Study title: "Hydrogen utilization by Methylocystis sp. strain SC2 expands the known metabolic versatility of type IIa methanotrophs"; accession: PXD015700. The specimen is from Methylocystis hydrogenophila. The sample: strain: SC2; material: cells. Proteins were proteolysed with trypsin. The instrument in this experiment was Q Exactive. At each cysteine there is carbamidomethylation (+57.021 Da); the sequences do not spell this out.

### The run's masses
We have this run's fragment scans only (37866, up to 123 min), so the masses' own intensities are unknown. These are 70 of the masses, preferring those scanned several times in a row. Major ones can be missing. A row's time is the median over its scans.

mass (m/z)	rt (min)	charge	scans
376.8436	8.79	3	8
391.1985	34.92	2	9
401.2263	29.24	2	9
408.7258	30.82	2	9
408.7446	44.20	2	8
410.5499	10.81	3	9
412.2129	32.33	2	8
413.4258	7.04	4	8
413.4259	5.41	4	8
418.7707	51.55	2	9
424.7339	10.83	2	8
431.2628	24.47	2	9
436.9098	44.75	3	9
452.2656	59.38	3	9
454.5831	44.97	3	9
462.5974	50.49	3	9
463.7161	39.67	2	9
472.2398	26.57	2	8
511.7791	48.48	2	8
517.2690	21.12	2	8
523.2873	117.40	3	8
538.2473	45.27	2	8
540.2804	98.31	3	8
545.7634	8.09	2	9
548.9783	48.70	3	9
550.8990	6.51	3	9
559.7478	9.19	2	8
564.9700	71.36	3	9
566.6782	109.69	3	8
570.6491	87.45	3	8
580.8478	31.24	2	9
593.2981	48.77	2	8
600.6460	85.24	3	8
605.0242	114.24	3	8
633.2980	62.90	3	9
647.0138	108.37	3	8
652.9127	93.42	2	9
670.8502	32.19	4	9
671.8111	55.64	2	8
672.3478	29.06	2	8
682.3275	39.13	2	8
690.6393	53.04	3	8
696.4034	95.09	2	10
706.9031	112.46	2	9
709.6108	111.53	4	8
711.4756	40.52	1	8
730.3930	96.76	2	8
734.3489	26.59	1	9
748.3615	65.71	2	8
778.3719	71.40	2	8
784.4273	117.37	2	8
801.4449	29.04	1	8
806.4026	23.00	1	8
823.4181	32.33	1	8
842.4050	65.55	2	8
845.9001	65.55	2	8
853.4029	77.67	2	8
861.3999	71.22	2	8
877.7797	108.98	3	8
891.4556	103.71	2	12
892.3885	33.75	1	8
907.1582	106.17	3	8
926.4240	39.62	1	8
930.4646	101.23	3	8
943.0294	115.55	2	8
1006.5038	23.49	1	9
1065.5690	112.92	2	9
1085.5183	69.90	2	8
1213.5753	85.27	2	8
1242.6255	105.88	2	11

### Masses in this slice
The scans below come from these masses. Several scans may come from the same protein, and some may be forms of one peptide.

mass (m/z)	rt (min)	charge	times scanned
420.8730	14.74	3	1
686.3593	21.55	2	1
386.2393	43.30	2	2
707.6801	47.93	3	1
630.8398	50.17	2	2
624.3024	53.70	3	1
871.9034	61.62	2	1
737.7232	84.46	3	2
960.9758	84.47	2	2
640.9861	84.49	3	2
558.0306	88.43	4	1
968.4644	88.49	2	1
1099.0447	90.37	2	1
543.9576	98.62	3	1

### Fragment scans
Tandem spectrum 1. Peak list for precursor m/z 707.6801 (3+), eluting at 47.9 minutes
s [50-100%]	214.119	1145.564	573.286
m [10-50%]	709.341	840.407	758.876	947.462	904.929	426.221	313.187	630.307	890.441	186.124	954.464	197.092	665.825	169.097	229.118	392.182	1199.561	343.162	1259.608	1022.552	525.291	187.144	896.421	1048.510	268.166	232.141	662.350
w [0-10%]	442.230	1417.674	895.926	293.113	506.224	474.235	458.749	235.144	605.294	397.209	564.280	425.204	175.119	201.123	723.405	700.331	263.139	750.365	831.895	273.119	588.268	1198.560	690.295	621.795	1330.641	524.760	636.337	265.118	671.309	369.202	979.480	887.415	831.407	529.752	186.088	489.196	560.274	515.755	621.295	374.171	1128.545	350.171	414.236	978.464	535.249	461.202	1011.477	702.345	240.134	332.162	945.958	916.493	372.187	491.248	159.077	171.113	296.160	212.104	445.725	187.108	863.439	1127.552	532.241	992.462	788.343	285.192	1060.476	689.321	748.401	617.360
Fragment assignments: {"y1": 175.119, "y2": 232.141, "y3": 369.202, "y4": 426.221, "y5": 525.291, "y6": 662.350, "y8": 890.441, "y8^2+": 445.725, "y9": 947.462, "y9^2+": 474.235, "y10": 1048.510, "y10^2+": 524.760, "y11": 1145.564, "y11^2+": 573.286, "y12": 1259.608, "y12^2+": 630.307, "y13": 1330.641, "y13^2+": 665.825, "y14": 1417.674, "y14^2+": 709.341, "y15^2+": 758.876, "y16^2+": 840.407, "y17^2+": 904.929, "y18^2+": 954.464, "y19^2+": 1011.477, "b2": 214.119, "b3": 313.187, "b4": 442.230, "b5": 605.294, "y10-H2O^2+": 515.755, "y11-H2O": 1127.552, "y11-NH3": 1128.545, "y11-H2O^2+": 564.280, "y12-NH3^2+": 621.795, "y14-H2O^2+": 700.331, "y15-NH3^2+": 750.365, "y16-H2O^2+": 831.407, "y16-NH3^2+": 831.895, "y17-H2O^2+": 895.926, "y17-NH3^2+": 896.421, "y18-NH3^2+": 945.958, "b2-NH3": 197.092, "b3-NH3": 296.160, "b4-NH3": 425.204, "b5-NH3": 588.268, "a2": 186.124, "a3": 285.192, "a4": 414.236, "internal SA": 159.077, "internal VS-H2O": 169.097, "internal AN": 186.088, "internal VS": 187.108, "internal VE-CO": 201.123, "internal NP": 212.104, "internal VE": 229.118, "internal YV-CO": 235.144, "internal YV": 263.139, "internal EY-CO": 265.118, "internal SAN": 273.119, "internal EY": 293.113, "internal YVS-H2O": 332.162, "internal NVE": 343.162, "internal YVS": 350.171, "internal VSAN": 372.187, "internal VEY-H2O": 374.171, "internal VEY": 392.182, "internal VEYV": 491.248, "internal NVEY": 506.224}
Proposed peptide: VNVEYVSANPTGPMHVGHGR [0.99]
Source protein: Arginine--tRNA ligase (argS, A0A3G8M647, Methylocystis rosea)

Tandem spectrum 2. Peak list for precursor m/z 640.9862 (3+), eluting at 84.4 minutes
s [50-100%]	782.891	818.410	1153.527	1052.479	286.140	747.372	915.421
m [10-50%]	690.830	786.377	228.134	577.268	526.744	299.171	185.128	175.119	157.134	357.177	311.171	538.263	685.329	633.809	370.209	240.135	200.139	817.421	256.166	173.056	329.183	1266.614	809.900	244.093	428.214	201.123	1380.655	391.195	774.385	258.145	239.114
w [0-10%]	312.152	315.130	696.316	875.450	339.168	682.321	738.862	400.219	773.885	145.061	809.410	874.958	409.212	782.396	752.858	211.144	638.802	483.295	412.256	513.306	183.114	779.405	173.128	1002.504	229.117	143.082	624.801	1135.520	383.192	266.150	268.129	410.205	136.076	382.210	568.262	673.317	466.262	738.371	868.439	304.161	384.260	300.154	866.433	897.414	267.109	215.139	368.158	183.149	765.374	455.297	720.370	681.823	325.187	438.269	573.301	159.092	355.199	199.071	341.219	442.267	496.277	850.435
Fragment assignments: {"y1": 175.119, "y2": 304.161, "y3": 391.195, "y4": 538.263, "y5": 685.329, "y6": 786.377, "y7": 915.421, "y8": 1052.479, "y8^2+": 526.744, "y9": 1153.527, "y9^2+": 577.268, "y10": 1266.614, "y10^2+": 633.809, "y11": 1380.655, "y11^2+": 690.830, "y12^2+": 747.372, "y13^2+": 782.891, "y14^2+": 818.410, "y15^2+": 874.958, "b2": 173.056, "b3": 286.140, "b4": 357.177, "b5": 428.214, "y7-H2O": 897.414, "y9-H2O": 1135.520, "y9-H2O^2+": 568.262, "y10-H2O^2+": 624.801, "y11-H2O^2+": 681.823, "y11-NH3^2+": 682.321, "y12-H2O^2+": 738.371, "y12-NH3^2+": 738.862, "y13-H2O^2+": 773.885, "y13-NH3^2+": 774.385, "y14-NH3^2+": 809.900, "y15-NH3^2+": 866.433, "b3-H2O": 268.129, "b4-H2O": 339.168, "b5-H2O": 410.205, "a2": 145.061, "a3": 258.145, "a4": 329.183, "a5": 400.219, "internal AA": 143.082, "internal LA-CO": 157.134, "internal LA": 185.128, "internal LN-CO": 200.139, "internal DL-CO": 201.123, "internal IT": 215.139, "internal LN": 228.134, "internal DL": 229.117, "internal TH": 239.114, "internal LAA": 256.166, "internal HE": 267.109, "internal ALN": 299.171, "internal DLA": 300.154, "internal LNI": 341.219, "internal THE": 368.158, "internal AALN": 370.209, "internal ALNI": 412.256, "internal LNIT": 442.267}
Proposed peptide: GDLAALNITHETFFSER [0.99]
Source protein: Arginine--tRNA ligase (argS, A0A3G8M647, Methylocystis rosea)

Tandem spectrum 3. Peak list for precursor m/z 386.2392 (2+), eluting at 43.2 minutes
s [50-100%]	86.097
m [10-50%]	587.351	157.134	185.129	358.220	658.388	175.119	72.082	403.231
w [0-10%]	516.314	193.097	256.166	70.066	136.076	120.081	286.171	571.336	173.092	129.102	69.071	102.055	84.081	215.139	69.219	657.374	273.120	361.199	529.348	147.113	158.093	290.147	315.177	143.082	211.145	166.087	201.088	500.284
Fragment assignments: {"y1": 175.119, "y2": 290.147, "y3": 403.231, "y4": 516.314, "y5": 587.351, "y6": 658.388, "b2": 185.129, "b3": 256.166, "y1-NH3": 158.093, "y2-NH3": 273.120, "a2": 157.134, "internal AA": 143.082, "Imm-L/I": 86.097}
Proposed peptide: IAAILDR [0.95]
Source protein: Arginine--tRNA ligase (argS, A0A3G8M647, Methylocystis rosea)

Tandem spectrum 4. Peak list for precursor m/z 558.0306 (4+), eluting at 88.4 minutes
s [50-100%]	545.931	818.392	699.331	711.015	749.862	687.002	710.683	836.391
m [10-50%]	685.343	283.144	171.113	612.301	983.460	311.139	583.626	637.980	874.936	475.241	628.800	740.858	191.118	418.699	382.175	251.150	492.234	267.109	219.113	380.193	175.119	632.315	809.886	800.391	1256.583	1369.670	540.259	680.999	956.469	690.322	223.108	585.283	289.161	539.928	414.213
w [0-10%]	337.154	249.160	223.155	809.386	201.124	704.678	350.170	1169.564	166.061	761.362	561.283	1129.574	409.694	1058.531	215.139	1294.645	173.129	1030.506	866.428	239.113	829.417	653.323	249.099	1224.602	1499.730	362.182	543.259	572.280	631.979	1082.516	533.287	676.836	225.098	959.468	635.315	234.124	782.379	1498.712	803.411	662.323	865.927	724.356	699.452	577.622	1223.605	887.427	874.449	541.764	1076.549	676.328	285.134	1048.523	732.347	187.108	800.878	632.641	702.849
Fragment assignments: {"y1": 175.119, "y2": 289.161, "y3": 475.241, "y4": 612.301, "y5": 699.331, "y5^2+": 350.170, "y6": 836.391, "y6^2+": 418.699, "y7": 983.460, "y7^2+": 492.234, "y8^2+": 541.764, "y9": 1169.564, "y9^2+": 585.283, "y10": 1256.583, "y10^2+": 628.800, "y11": 1369.670, "y11^2+": 685.343, "y12": 1498.712, "y12^2+": 749.862, "y13^2+": 818.392, "y13^3+": 545.931, "y14^2+": 874.936, "y14^3+": 583.626, "y15^2+": 956.469, "y15^3+": 637.980, "y16^3+": 687.002, "y17^3+": 710.683, "b2": 171.113, "y6-H2O^2+": 409.694, "y12-H2O^2+": 740.858, "y13-H2O^2+": 809.386, "y13-NH3^2+": 809.886, "y14-H2O^2+": 865.927, "y14-NH3^2+": 866.428, "b10-H2O": 1129.574, "internal LS-CO": 173.129, "internal SV": 187.108, "internal AF-CO": 191.118, "internal LS": 201.124, "internal AF": 219.113, "internal LH-CO": 223.155, "internal HS": 225.098, "internal HE-CO": 239.113, "internal HE-H2O": 249.099, "internal LH": 251.150, "internal HE": 267.109, "internal FY-CO": 283.144, "internal FH": 285.134, "internal FY": 311.139, "internal LHE-H2O": 362.182, "internal LHE": 380.193, "internal AFY": 382.175, "internal YLH": 414.213, "internal YLHE": 543.259, "internal FYLH": 561.283, "y17^3+ 13C": 711.015}
Proposed peptide: VAFYLHELSSVFHSHWNR [0.99]
Source protein: Arginine--tRNA ligase (argS, A0A3G8M647, Methylocystis rosea)

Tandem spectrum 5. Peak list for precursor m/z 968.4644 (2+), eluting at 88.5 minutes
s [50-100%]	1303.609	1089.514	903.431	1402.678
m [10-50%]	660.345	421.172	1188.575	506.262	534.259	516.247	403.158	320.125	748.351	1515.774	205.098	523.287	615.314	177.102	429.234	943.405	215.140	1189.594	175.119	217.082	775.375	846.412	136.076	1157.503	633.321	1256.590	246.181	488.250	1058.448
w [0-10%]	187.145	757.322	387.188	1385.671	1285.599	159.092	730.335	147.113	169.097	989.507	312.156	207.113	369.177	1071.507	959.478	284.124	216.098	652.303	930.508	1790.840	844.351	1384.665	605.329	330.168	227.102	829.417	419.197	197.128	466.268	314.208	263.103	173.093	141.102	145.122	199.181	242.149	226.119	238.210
Fragment assignments: {"y1": 147.113, "y2": 246.181, "y4": 466.268, "y5": 523.287, "y6": 660.345, "y7": 775.375, "y8": 846.412, "y9": 903.431, "y10": 1089.514, "y11": 1188.575, "y12": 1303.609, "y12^2+": 652.303, "y13": 1402.678, "y14": 1515.774, "b2": 205.098, "b3": 320.125, "b4": 421.172, "b5": 534.259, "b6": 633.321, "b7": 748.351, "y5-NH3": 506.262, "y10-H2O": 1071.507, "y12-H2O": 1285.599, "y13-H2O": 1384.665, "b4-H2O": 403.158, "b5-H2O": 516.247, "b6-H2O": 615.314, "b7-H2O": 730.335, "b8-H2O": 829.417, "a2": 177.102, "a6": 605.329, "internal TL-CO": 187.145, "internal TL-H2O": 197.128, "internal TL": 215.140, "internal DT": 217.082, "internal FD": 263.103, "internal DTL-H2O": 312.156, "internal TLV": 314.208, "internal DTL": 330.168, "internal DTLV": 429.234, "Imm-Y": 136.076, "Imm-W": 159.092, "y13-H2O 13C": 1385.671}
Proposed peptide: GFDTLVDVWGADHGGYVK [0.99]
Source protein: Arginine--tRNA ligase (argS, A0A3G8M647, Methylocystis rosea)

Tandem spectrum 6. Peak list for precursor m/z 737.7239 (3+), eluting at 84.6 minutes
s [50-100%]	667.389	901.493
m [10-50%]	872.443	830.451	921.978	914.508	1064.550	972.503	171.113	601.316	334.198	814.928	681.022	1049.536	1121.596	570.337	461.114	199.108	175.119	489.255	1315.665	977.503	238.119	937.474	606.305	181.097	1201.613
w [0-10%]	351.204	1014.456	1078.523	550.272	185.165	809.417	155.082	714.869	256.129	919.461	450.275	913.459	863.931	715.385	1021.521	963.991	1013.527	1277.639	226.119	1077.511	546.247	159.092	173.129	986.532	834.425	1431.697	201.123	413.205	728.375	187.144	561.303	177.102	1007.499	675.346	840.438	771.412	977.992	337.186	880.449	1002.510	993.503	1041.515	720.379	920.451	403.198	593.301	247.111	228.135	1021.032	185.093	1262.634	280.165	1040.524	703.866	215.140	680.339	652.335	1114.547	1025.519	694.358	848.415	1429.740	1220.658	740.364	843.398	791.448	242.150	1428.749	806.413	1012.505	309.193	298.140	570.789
Fragment assignments: no ion series assigned
Proposed peptide: unassigned

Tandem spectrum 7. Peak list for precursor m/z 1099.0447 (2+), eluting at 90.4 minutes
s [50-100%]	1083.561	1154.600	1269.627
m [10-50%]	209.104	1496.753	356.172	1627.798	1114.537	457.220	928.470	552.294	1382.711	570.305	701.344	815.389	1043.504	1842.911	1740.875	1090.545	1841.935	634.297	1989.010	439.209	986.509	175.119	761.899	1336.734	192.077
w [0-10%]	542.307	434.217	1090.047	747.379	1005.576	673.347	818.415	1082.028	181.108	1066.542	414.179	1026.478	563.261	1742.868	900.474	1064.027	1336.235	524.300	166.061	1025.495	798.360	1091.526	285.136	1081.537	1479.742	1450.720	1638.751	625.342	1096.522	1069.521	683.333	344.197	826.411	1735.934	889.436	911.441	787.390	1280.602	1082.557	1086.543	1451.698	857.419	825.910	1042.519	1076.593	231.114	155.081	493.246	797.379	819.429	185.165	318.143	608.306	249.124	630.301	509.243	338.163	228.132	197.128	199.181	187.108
Fragment assignments: {"y1": 175.119, "y3": 434.217, "y4": 563.261, "y5": 634.297, "y6": 747.379, "y7": 818.415, "y9": 986.509, "y10": 1083.561, "y11": 1154.600, "y12": 1269.627, "y13": 1382.711, "y14": 1496.753, "y15": 1627.798, "y16": 1740.875, "y17": 1841.935, "y18": 1989.010, "b2": 209.104, "b3": 356.172, "b4": 457.220, "b5": 570.305, "b6": 701.344, "b7": 815.389, "b8": 928.470, "b9": 1043.504, "b10": 1114.537, "b14": 1450.720, "y10-NH3": 1066.542, "b3-H2O": 338.163, "b4-H2O": 439.209, "b5-H2O": 552.294, "b6-H2O": 683.333, "b7-H2O": 797.379, "b7-NH3": 798.360, "b8-NH3": 911.441, "b9-H2O": 1025.495, "b9-NH3": 1026.478, "b10-H2O": 1096.522, "a2": 181.108, "a5": 542.307, "a6": 673.347, "a7": 787.390, "a8": 900.474, "a10": 1086.543, "precursor-H2O^2+": 1090.047, "precursor-NH3^2+": 1090.545, "internal FT-H2O": 231.114, "internal FT": 249.124, "internal HF": 285.136, "internal FTLM": 493.246}
Proposed peptide: AHFTLMNIDAPPAALAEMQR [0.99]
Source protein: Small ribosomal subunit protein bS6 (rpsF, A0A3G8M8W6, Methylocystis rosea)

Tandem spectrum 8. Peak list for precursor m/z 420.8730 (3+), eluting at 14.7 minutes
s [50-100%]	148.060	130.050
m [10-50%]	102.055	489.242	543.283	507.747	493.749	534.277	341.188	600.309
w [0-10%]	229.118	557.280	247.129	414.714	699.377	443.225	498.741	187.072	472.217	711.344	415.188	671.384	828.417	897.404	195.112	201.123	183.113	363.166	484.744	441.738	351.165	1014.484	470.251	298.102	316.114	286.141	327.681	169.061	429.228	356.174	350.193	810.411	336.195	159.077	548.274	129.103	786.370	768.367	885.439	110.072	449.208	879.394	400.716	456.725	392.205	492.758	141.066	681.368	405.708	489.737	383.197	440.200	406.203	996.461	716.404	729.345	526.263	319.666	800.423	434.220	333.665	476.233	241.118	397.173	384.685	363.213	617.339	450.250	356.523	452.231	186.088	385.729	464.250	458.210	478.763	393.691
Fragment assignments: {"y1": 148.060, "y2": 247.129, "b4": 472.217, "b5": 600.309, "b6": 699.377, "b6^2+": 350.193, "b7": 828.417, "b7^2+": 414.714, "b8": 885.439, "b8^2+": 443.225, "b9": 1014.484, "b9^2+": 507.747, "b10^2+": 557.280, "y1-H2O": 130.050, "y2-H2O": 229.118, "b6-H2O": 681.368, "b6-H2O^2+": 341.188, "b7-H2O": 810.411, "b7-H2O^2+": 405.708, "b7-NH3^2+": 406.203, "b8-H2O^2+": 434.220, "b9-H2O^2+": 498.741, "b10-H2O^2+": 548.274, "a6": 671.384, "a7": 800.423, "internal EG-CO": 159.077, "internal EG-H2O": 169.061, "internal EG": 187.072, "internal VEG": 286.141, "internal EEG-H2O": 298.102, "internal EEG": 316.114, "Imm-E": 102.055}
Proposed peptide: REEGKVEGEVE [0.99]
Source protein: Small ribosomal subunit protein bS6 (rpsF, A0A3G8M8W6, Methylocystis rosea)

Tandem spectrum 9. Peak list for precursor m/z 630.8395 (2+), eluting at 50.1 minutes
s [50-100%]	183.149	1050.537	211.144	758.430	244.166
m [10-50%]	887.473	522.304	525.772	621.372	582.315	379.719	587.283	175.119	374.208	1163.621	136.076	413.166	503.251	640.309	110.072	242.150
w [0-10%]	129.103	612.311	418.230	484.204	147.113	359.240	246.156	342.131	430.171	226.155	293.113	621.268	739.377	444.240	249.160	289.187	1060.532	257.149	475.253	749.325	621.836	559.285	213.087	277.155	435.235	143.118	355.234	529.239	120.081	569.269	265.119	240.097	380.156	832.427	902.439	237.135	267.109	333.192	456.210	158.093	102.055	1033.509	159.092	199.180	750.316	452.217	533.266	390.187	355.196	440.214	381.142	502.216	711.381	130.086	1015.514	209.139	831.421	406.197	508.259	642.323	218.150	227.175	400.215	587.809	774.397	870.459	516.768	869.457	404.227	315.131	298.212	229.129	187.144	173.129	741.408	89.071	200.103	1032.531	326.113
Fragment assignments: {"y1": 175.119, "y2": 246.156, "y3": 359.240, "y4": 522.304, "y5": 621.372, "y6": 758.430, "y6^2+": 379.719, "y7": 887.473, "y7^2+": 444.240, "y8": 1050.537, "y8^2+": 525.772, "y9": 1163.621, "y9^2+": 582.315, "b2": 211.144, "b3": 374.208, "b4": 503.251, "b5": 640.309, "b6": 739.377, "b7": 902.439, "y1-NH3": 158.093, "y2-NH3": 229.129, "y6-NH3": 741.408, "y7-H2O": 869.457, "y7-H2O^2+": 435.235, "y8-H2O": 1032.531, "y8-NH3": 1033.509, "y8-H2O^2+": 516.768, "a2": 183.149, "a4": 475.253, "a5": 612.311, "a6": 711.381, "precursor-H2O^2+": 621.836, "internal HV-CO": 209.139, "internal HV": 237.135, "internal LY-CO": 249.160, "internal YE-CO": 265.119, "internal EH": 267.109, "internal LY": 277.155, "internal YE": 293.113, "internal LYE": 406.197, "internal YEH": 430.171, "internal YEHV": 529.239, "Imm-E": 102.055, "Imm-H": 110.072, "Imm-Y": 136.076, "y7-H2O 13C": 870.459}
Proposed peptide: PLYEHVYLAR [0.99]
Source protein: Small ribosomal subunit protein bS6 (rpsF, A0A3G8M8W6, Methylocystis rosea)

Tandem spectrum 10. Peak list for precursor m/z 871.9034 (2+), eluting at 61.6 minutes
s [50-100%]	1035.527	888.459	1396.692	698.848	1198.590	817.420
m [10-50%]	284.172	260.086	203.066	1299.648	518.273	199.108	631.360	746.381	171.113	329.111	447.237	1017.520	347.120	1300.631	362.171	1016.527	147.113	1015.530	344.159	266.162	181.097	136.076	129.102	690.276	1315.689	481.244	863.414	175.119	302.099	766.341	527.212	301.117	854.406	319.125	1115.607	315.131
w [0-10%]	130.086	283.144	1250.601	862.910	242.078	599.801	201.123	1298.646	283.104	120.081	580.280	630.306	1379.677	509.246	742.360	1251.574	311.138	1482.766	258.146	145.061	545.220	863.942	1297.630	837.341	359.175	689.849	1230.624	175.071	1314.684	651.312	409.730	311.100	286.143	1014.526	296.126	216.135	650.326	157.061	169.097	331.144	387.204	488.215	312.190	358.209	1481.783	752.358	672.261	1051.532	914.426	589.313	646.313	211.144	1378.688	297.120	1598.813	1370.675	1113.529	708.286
Fragment assignments: {"y1": 147.113, "y2": 284.172, "y3": 447.237, "y4": 518.273, "y5": 631.360, "y6": 746.381, "y7": 817.420, "y8": 888.459, "y9": 1035.527, "y10": 1198.590, "y10^2+": 599.801, "y11": 1299.648, "y11^2+": 650.326, "y12": 1396.692, "y12^2+": 698.848, "y13^2+": 742.360, "b2": 203.066, "b3": 260.086, "b4": 347.120, "b6": 545.220, "b7": 708.286, "y1-H2O": 129.102, "y1-NH3": 130.086, "y2-H2O": 266.162, "y9-H2O": 1017.520, "y12-H2O": 1378.688, "y12-NH3": 1379.677, "y12-H2O^2+": 689.849, "b3-H2O": 242.078, "b4-H2O": 329.111, "b6-H2O": 527.212, "b7-H2O": 690.276, "b8-H2O": 837.341, "a2": 175.071, "a4": 319.125, "internal GS": 145.061, "internal PT-CO": 171.113, "internal PT-H2O": 181.097, "internal PT": 199.108, "internal YF-CO": 283.144, "internal YF": 311.138, "internal PTY-H2O": 344.159, "internal PTY": 362.171, "internal PTYFA": 580.280, "internal PTYFAA": 651.312, "Imm-F": 120.081, "Imm-Y": 136.076}
Proposed peptide: SDGSPTYFAADIAYHK [0.99]
Source protein: Arginine--tRNA ligase (argS, A0A3G8M647, Methylocystis rosea)

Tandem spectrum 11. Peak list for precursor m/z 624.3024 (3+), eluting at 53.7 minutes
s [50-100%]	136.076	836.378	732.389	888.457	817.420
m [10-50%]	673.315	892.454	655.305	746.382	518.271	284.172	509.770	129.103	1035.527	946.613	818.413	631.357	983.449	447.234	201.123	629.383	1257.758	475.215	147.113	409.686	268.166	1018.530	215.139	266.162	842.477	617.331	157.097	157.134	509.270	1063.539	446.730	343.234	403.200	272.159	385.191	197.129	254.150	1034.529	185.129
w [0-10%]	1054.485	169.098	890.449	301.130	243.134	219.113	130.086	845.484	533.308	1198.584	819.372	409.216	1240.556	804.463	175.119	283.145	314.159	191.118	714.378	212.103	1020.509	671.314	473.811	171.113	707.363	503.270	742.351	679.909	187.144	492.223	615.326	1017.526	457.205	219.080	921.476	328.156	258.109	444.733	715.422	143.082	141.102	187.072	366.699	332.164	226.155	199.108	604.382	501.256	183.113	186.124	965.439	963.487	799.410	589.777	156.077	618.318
Relative to scan 10, this peptide measures about 128.09 Da heavier. The peaks in common include scan 10's y3, y4, y5, y6, y7, y8, y9 and y10. Shifted by that mass: scan 10's b4 to 475.215 (b5 here), b6 to 673.315 (b7 here), b7 to 836.378 (b8 here).
Fragment assignments: {"y1": 147.113, "y2": 284.172, "y3": 447.234, "y4": 518.271, "y5": 631.357, "y6": 746.382, "y7": 817.420, "y7^2+": 409.216, "y8": 888.457, "y8^2+": 444.733, "y9": 1035.527, "y10": 1198.584, "b5": 475.215, "b7": 673.315, "b8": 836.378, "b9": 983.449, "b9^2+": 492.223, "b10": 1054.485, "b12": 1240.556, "y1-H2O": 129.103, "y1-NH3": 130.086, "y2-H2O": 266.162, "y7-H2O": 799.410, "b2-NH3": 199.108, "b5-H2O": 457.205, "b7-H2O": 655.305, "b7-H2O^2+": 328.156, "b8-H2O^2+": 409.686, "b9-H2O": 965.439, "internal AA": 143.082, "internal IA-CO": 157.134, "internal IA": 185.129, "internal AD": 187.072, "internal FA-CO": 191.118, "internal FA": 219.113, "internal AAD": 258.109, "internal YH": 301.130, "Imm-Y": 136.076}
Proposed peptide: KSDGSPTYFAADIAYHK [0.99]
Source protein: Arginine--tRNA ligase (argS, A0A3G8M647, Methylocystis rosea)

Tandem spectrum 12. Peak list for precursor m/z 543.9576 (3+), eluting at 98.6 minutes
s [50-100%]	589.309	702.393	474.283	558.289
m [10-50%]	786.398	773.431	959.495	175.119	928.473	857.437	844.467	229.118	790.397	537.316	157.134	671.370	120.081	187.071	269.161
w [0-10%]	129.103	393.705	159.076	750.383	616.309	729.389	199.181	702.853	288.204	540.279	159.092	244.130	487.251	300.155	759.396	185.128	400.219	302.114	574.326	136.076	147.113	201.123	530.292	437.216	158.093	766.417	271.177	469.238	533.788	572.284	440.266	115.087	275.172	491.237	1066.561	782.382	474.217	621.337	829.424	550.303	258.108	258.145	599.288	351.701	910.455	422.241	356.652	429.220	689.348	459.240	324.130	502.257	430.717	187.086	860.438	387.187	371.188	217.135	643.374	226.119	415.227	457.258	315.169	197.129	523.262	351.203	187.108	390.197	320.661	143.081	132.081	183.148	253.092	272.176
Fragment assignments: {"y1": 175.119, "y2": 288.204, "y3": 474.283, "y4": 589.309, "y5": 702.393, "y5^2+": 351.701, "y6": 773.431, "y7": 844.467, "y8": 959.495, "b2": 244.130, "b4": 400.219, "b5": 487.251, "b6": 558.289, "b7": 671.370, "b8": 786.398, "b8^2+": 393.705, "b9": 857.437, "b9^2+": 429.220, "b10": 928.473, "y1-NH3": 158.093, "y2-NH3": 271.177, "y3-NH3": 457.258, "y4-NH3": 572.284, "b2-H2O": 226.119, "b5-H2O": 469.238, "b6-H2O": 540.279, "b10-H2O": 910.455, "a6": 530.292, "a7": 643.374, "internal AA-CO": 115.087, "internal AA": 143.081, "internal AI-CO": 157.134, "internal SA": 159.076, "internal AI": 185.128, "internal DA": 187.071, "internal VS": 187.108, "internal ID-CO": 201.123, "internal ID": 229.118, "internal DAA": 258.108, "internal VSA": 258.145, "internal AID": 300.155, "internal DW": 302.114, "internal GVSA": 315.169, "internal SAID": 387.187, "Imm-W": 159.092}
Proposed peptide: KDGVSAIDAAIDWLR [0.99]
Source protein: Arginine--tRNA ligase (argS, A0A3G8M647, Methylocystis rosea)

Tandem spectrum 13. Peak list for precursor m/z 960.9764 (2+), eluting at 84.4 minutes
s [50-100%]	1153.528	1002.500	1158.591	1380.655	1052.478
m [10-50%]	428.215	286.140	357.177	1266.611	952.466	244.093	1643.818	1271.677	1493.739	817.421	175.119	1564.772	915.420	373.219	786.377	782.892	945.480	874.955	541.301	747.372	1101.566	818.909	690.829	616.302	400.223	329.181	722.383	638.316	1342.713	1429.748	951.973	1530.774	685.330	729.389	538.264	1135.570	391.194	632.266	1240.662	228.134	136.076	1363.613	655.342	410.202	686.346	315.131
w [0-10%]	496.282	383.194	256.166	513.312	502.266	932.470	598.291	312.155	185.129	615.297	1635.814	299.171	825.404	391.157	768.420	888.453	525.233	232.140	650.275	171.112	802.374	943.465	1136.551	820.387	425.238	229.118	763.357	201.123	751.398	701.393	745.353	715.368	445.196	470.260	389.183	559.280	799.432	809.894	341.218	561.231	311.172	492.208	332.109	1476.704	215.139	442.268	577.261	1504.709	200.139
Same neutral mass as scan 2, in a different charge state and at about the same time. Shared peaks include scan 2's y8, y9, y10, y11, y11^2+, y12^2+, y13^2+ and y15^2+.
Fragment assignments: {"y1": 175.119, "y3": 391.194, "y4": 538.264, "y5": 685.330, "y6": 786.377, "y7": 915.420, "y8": 1052.478, "y9": 1153.528, "y10": 1266.611, "y11": 1380.655, "y11^2+": 690.829, "y12": 1493.739, "y12^2+": 747.372, "y13": 1564.772, "y13^2+": 782.892, "y14": 1635.814, "y15^2+": 874.955, "y16^2+": 932.470, "b3": 286.140, "b4": 357.177, "b5": 428.215, "b6": 541.301, "b7": 655.342, "b8": 768.420, "b11": 1135.570, "y12-NH3": 1476.704, "y14-NH3^2+": 809.894, "b5-H2O": 410.202, "b7-NH3": 638.316, "b8-NH3": 751.398, "b11-H2O^2+": 559.280, "a4": 329.181, "precursor-H2O^2+": 951.973, "precursor-NH3^2+": 952.466, "internal LA": 185.129, "internal LN-CO": 200.139, "internal DL-CO": 201.123, "internal IT": 215.139, "internal LN": 228.134, "internal DL": 229.118, "internal LAA": 256.166, "internal ALN": 299.171, "internal LNI": 341.218, "internal LNIT": 442.268, "internal ETFF": 525.233}
Proposed peptide: GDLAALNITHETFFSER [0.99]
Source protein: Arginine--tRNA ligase (argS, A0A3G8M647, Methylocystis rosea)
Further peaks fit a co-eluting peptide: DQFTSALGVGGAPFAEPTR/2 at m/z 960.98, with b2 244.093, y3 373.219, b4 492.208, y4 502.266, b6 650.275, b7 763.357, y7 817.421, b8 820.387, y8 888.453, y9 945.480, y10 1002.500, y11 1101.566, y12 1158.591, y13 1271.677, y14 1342.713, y15 1429.748

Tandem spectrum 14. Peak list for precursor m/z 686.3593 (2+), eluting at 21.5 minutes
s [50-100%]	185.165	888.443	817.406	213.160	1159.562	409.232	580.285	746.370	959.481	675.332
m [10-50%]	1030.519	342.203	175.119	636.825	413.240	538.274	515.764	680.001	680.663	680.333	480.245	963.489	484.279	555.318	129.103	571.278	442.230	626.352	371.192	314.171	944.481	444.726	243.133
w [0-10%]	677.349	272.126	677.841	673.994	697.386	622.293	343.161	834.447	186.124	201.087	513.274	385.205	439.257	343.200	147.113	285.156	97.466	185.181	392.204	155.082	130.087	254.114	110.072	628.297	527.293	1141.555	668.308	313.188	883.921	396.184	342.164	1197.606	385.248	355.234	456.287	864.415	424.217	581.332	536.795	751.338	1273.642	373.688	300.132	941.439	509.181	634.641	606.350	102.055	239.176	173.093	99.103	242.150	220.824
Fragment assignments: {"y1": 175.119, "y3": 409.232, "y4": 538.274, "y5": 675.332, "y6": 746.370, "y6^2+": 373.688, "y7": 817.406, "y8": 888.443, "y8^2+": 444.726, "y9": 959.481, "y9^2+": 480.245, "y10": 1030.519, "y10^2+": 515.764, "y11": 1159.562, "y11^2+": 580.285, "y12^2+": 636.825, "b2": 213.160, "b3": 342.203, "b4": 413.240, "b5": 484.279, "b6": 555.318, "b7": 626.352, "b8": 697.386, "b9": 834.447, "b10": 963.489, "b12": 1197.606, "y3-NH3": 392.204, "y11-H2O": 1141.555, "y11-H2O^2+": 571.278, "a2": 185.165, "a4": 385.248, "precursor-H2O^2+": 677.349, "precursor-NH3^2+": 677.841, "internal EA-CO": 173.093, "internal EA": 201.087, "internal IE": 243.133, "internal EAA-H2O": 254.114, "internal EAA": 272.126, "internal AAAA": 285.156, "internal IEA": 314.171, "internal EAAA": 343.161, "Imm-E": 102.055, "Imm-H": 110.072}
Proposed peptide: VIEAAAAAHEPHR [0.99]
Source protein: Arginine--tRNA ligase (argS, A0A3G8M647, Methylocystis rosea)

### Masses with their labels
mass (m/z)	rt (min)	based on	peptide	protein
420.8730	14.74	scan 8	REEGKVEGEVE	rpsF
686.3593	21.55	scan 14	VIEAAAAAHEPHR	argS
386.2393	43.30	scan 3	IAAILDR	argS
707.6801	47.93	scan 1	VNVEYVSANPTGPMHVGHGR	argS
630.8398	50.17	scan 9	PLYEHVYLAR	rpsF
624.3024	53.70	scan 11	KSDGSPTYFAADIAYHK	argS
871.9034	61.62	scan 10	SDGSPTYFAADIAYHK	argS
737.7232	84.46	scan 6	no label	-
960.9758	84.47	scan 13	GDLAALNITHETFFSER	argS
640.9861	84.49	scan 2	GDLAALNITHETFFSER	argS
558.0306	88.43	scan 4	VAFYLHELSSVFHSHWNR	argS
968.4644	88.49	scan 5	GFDTLVDVWGADHGGYVK	argS
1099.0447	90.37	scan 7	AHFTLMNIDAPPAALAEMQR	rpsF
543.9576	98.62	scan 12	KDGVSAIDAAIDWLR	argS

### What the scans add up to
- Scans 1, 2, 3, 4, 5, 10, 11, 12, 13 and 14: 9 peptides of Arginine--tRNA ligase (argS, A0A3G8M647, Methylocystis rosea). These scans cover residues 11-17, 130-149, 253-269, 275-289, 333-349, 355-372 and 515-545 of its 593 residues.
- Scans 7, 8 and 9: 3 peptides of Small ribosomal subunit protein bS6 (rpsF, A0A3G8M8W6, Methylocystis rosea). These scans cover residues 2-11, 58-77 and 141-151 of its 151 residues.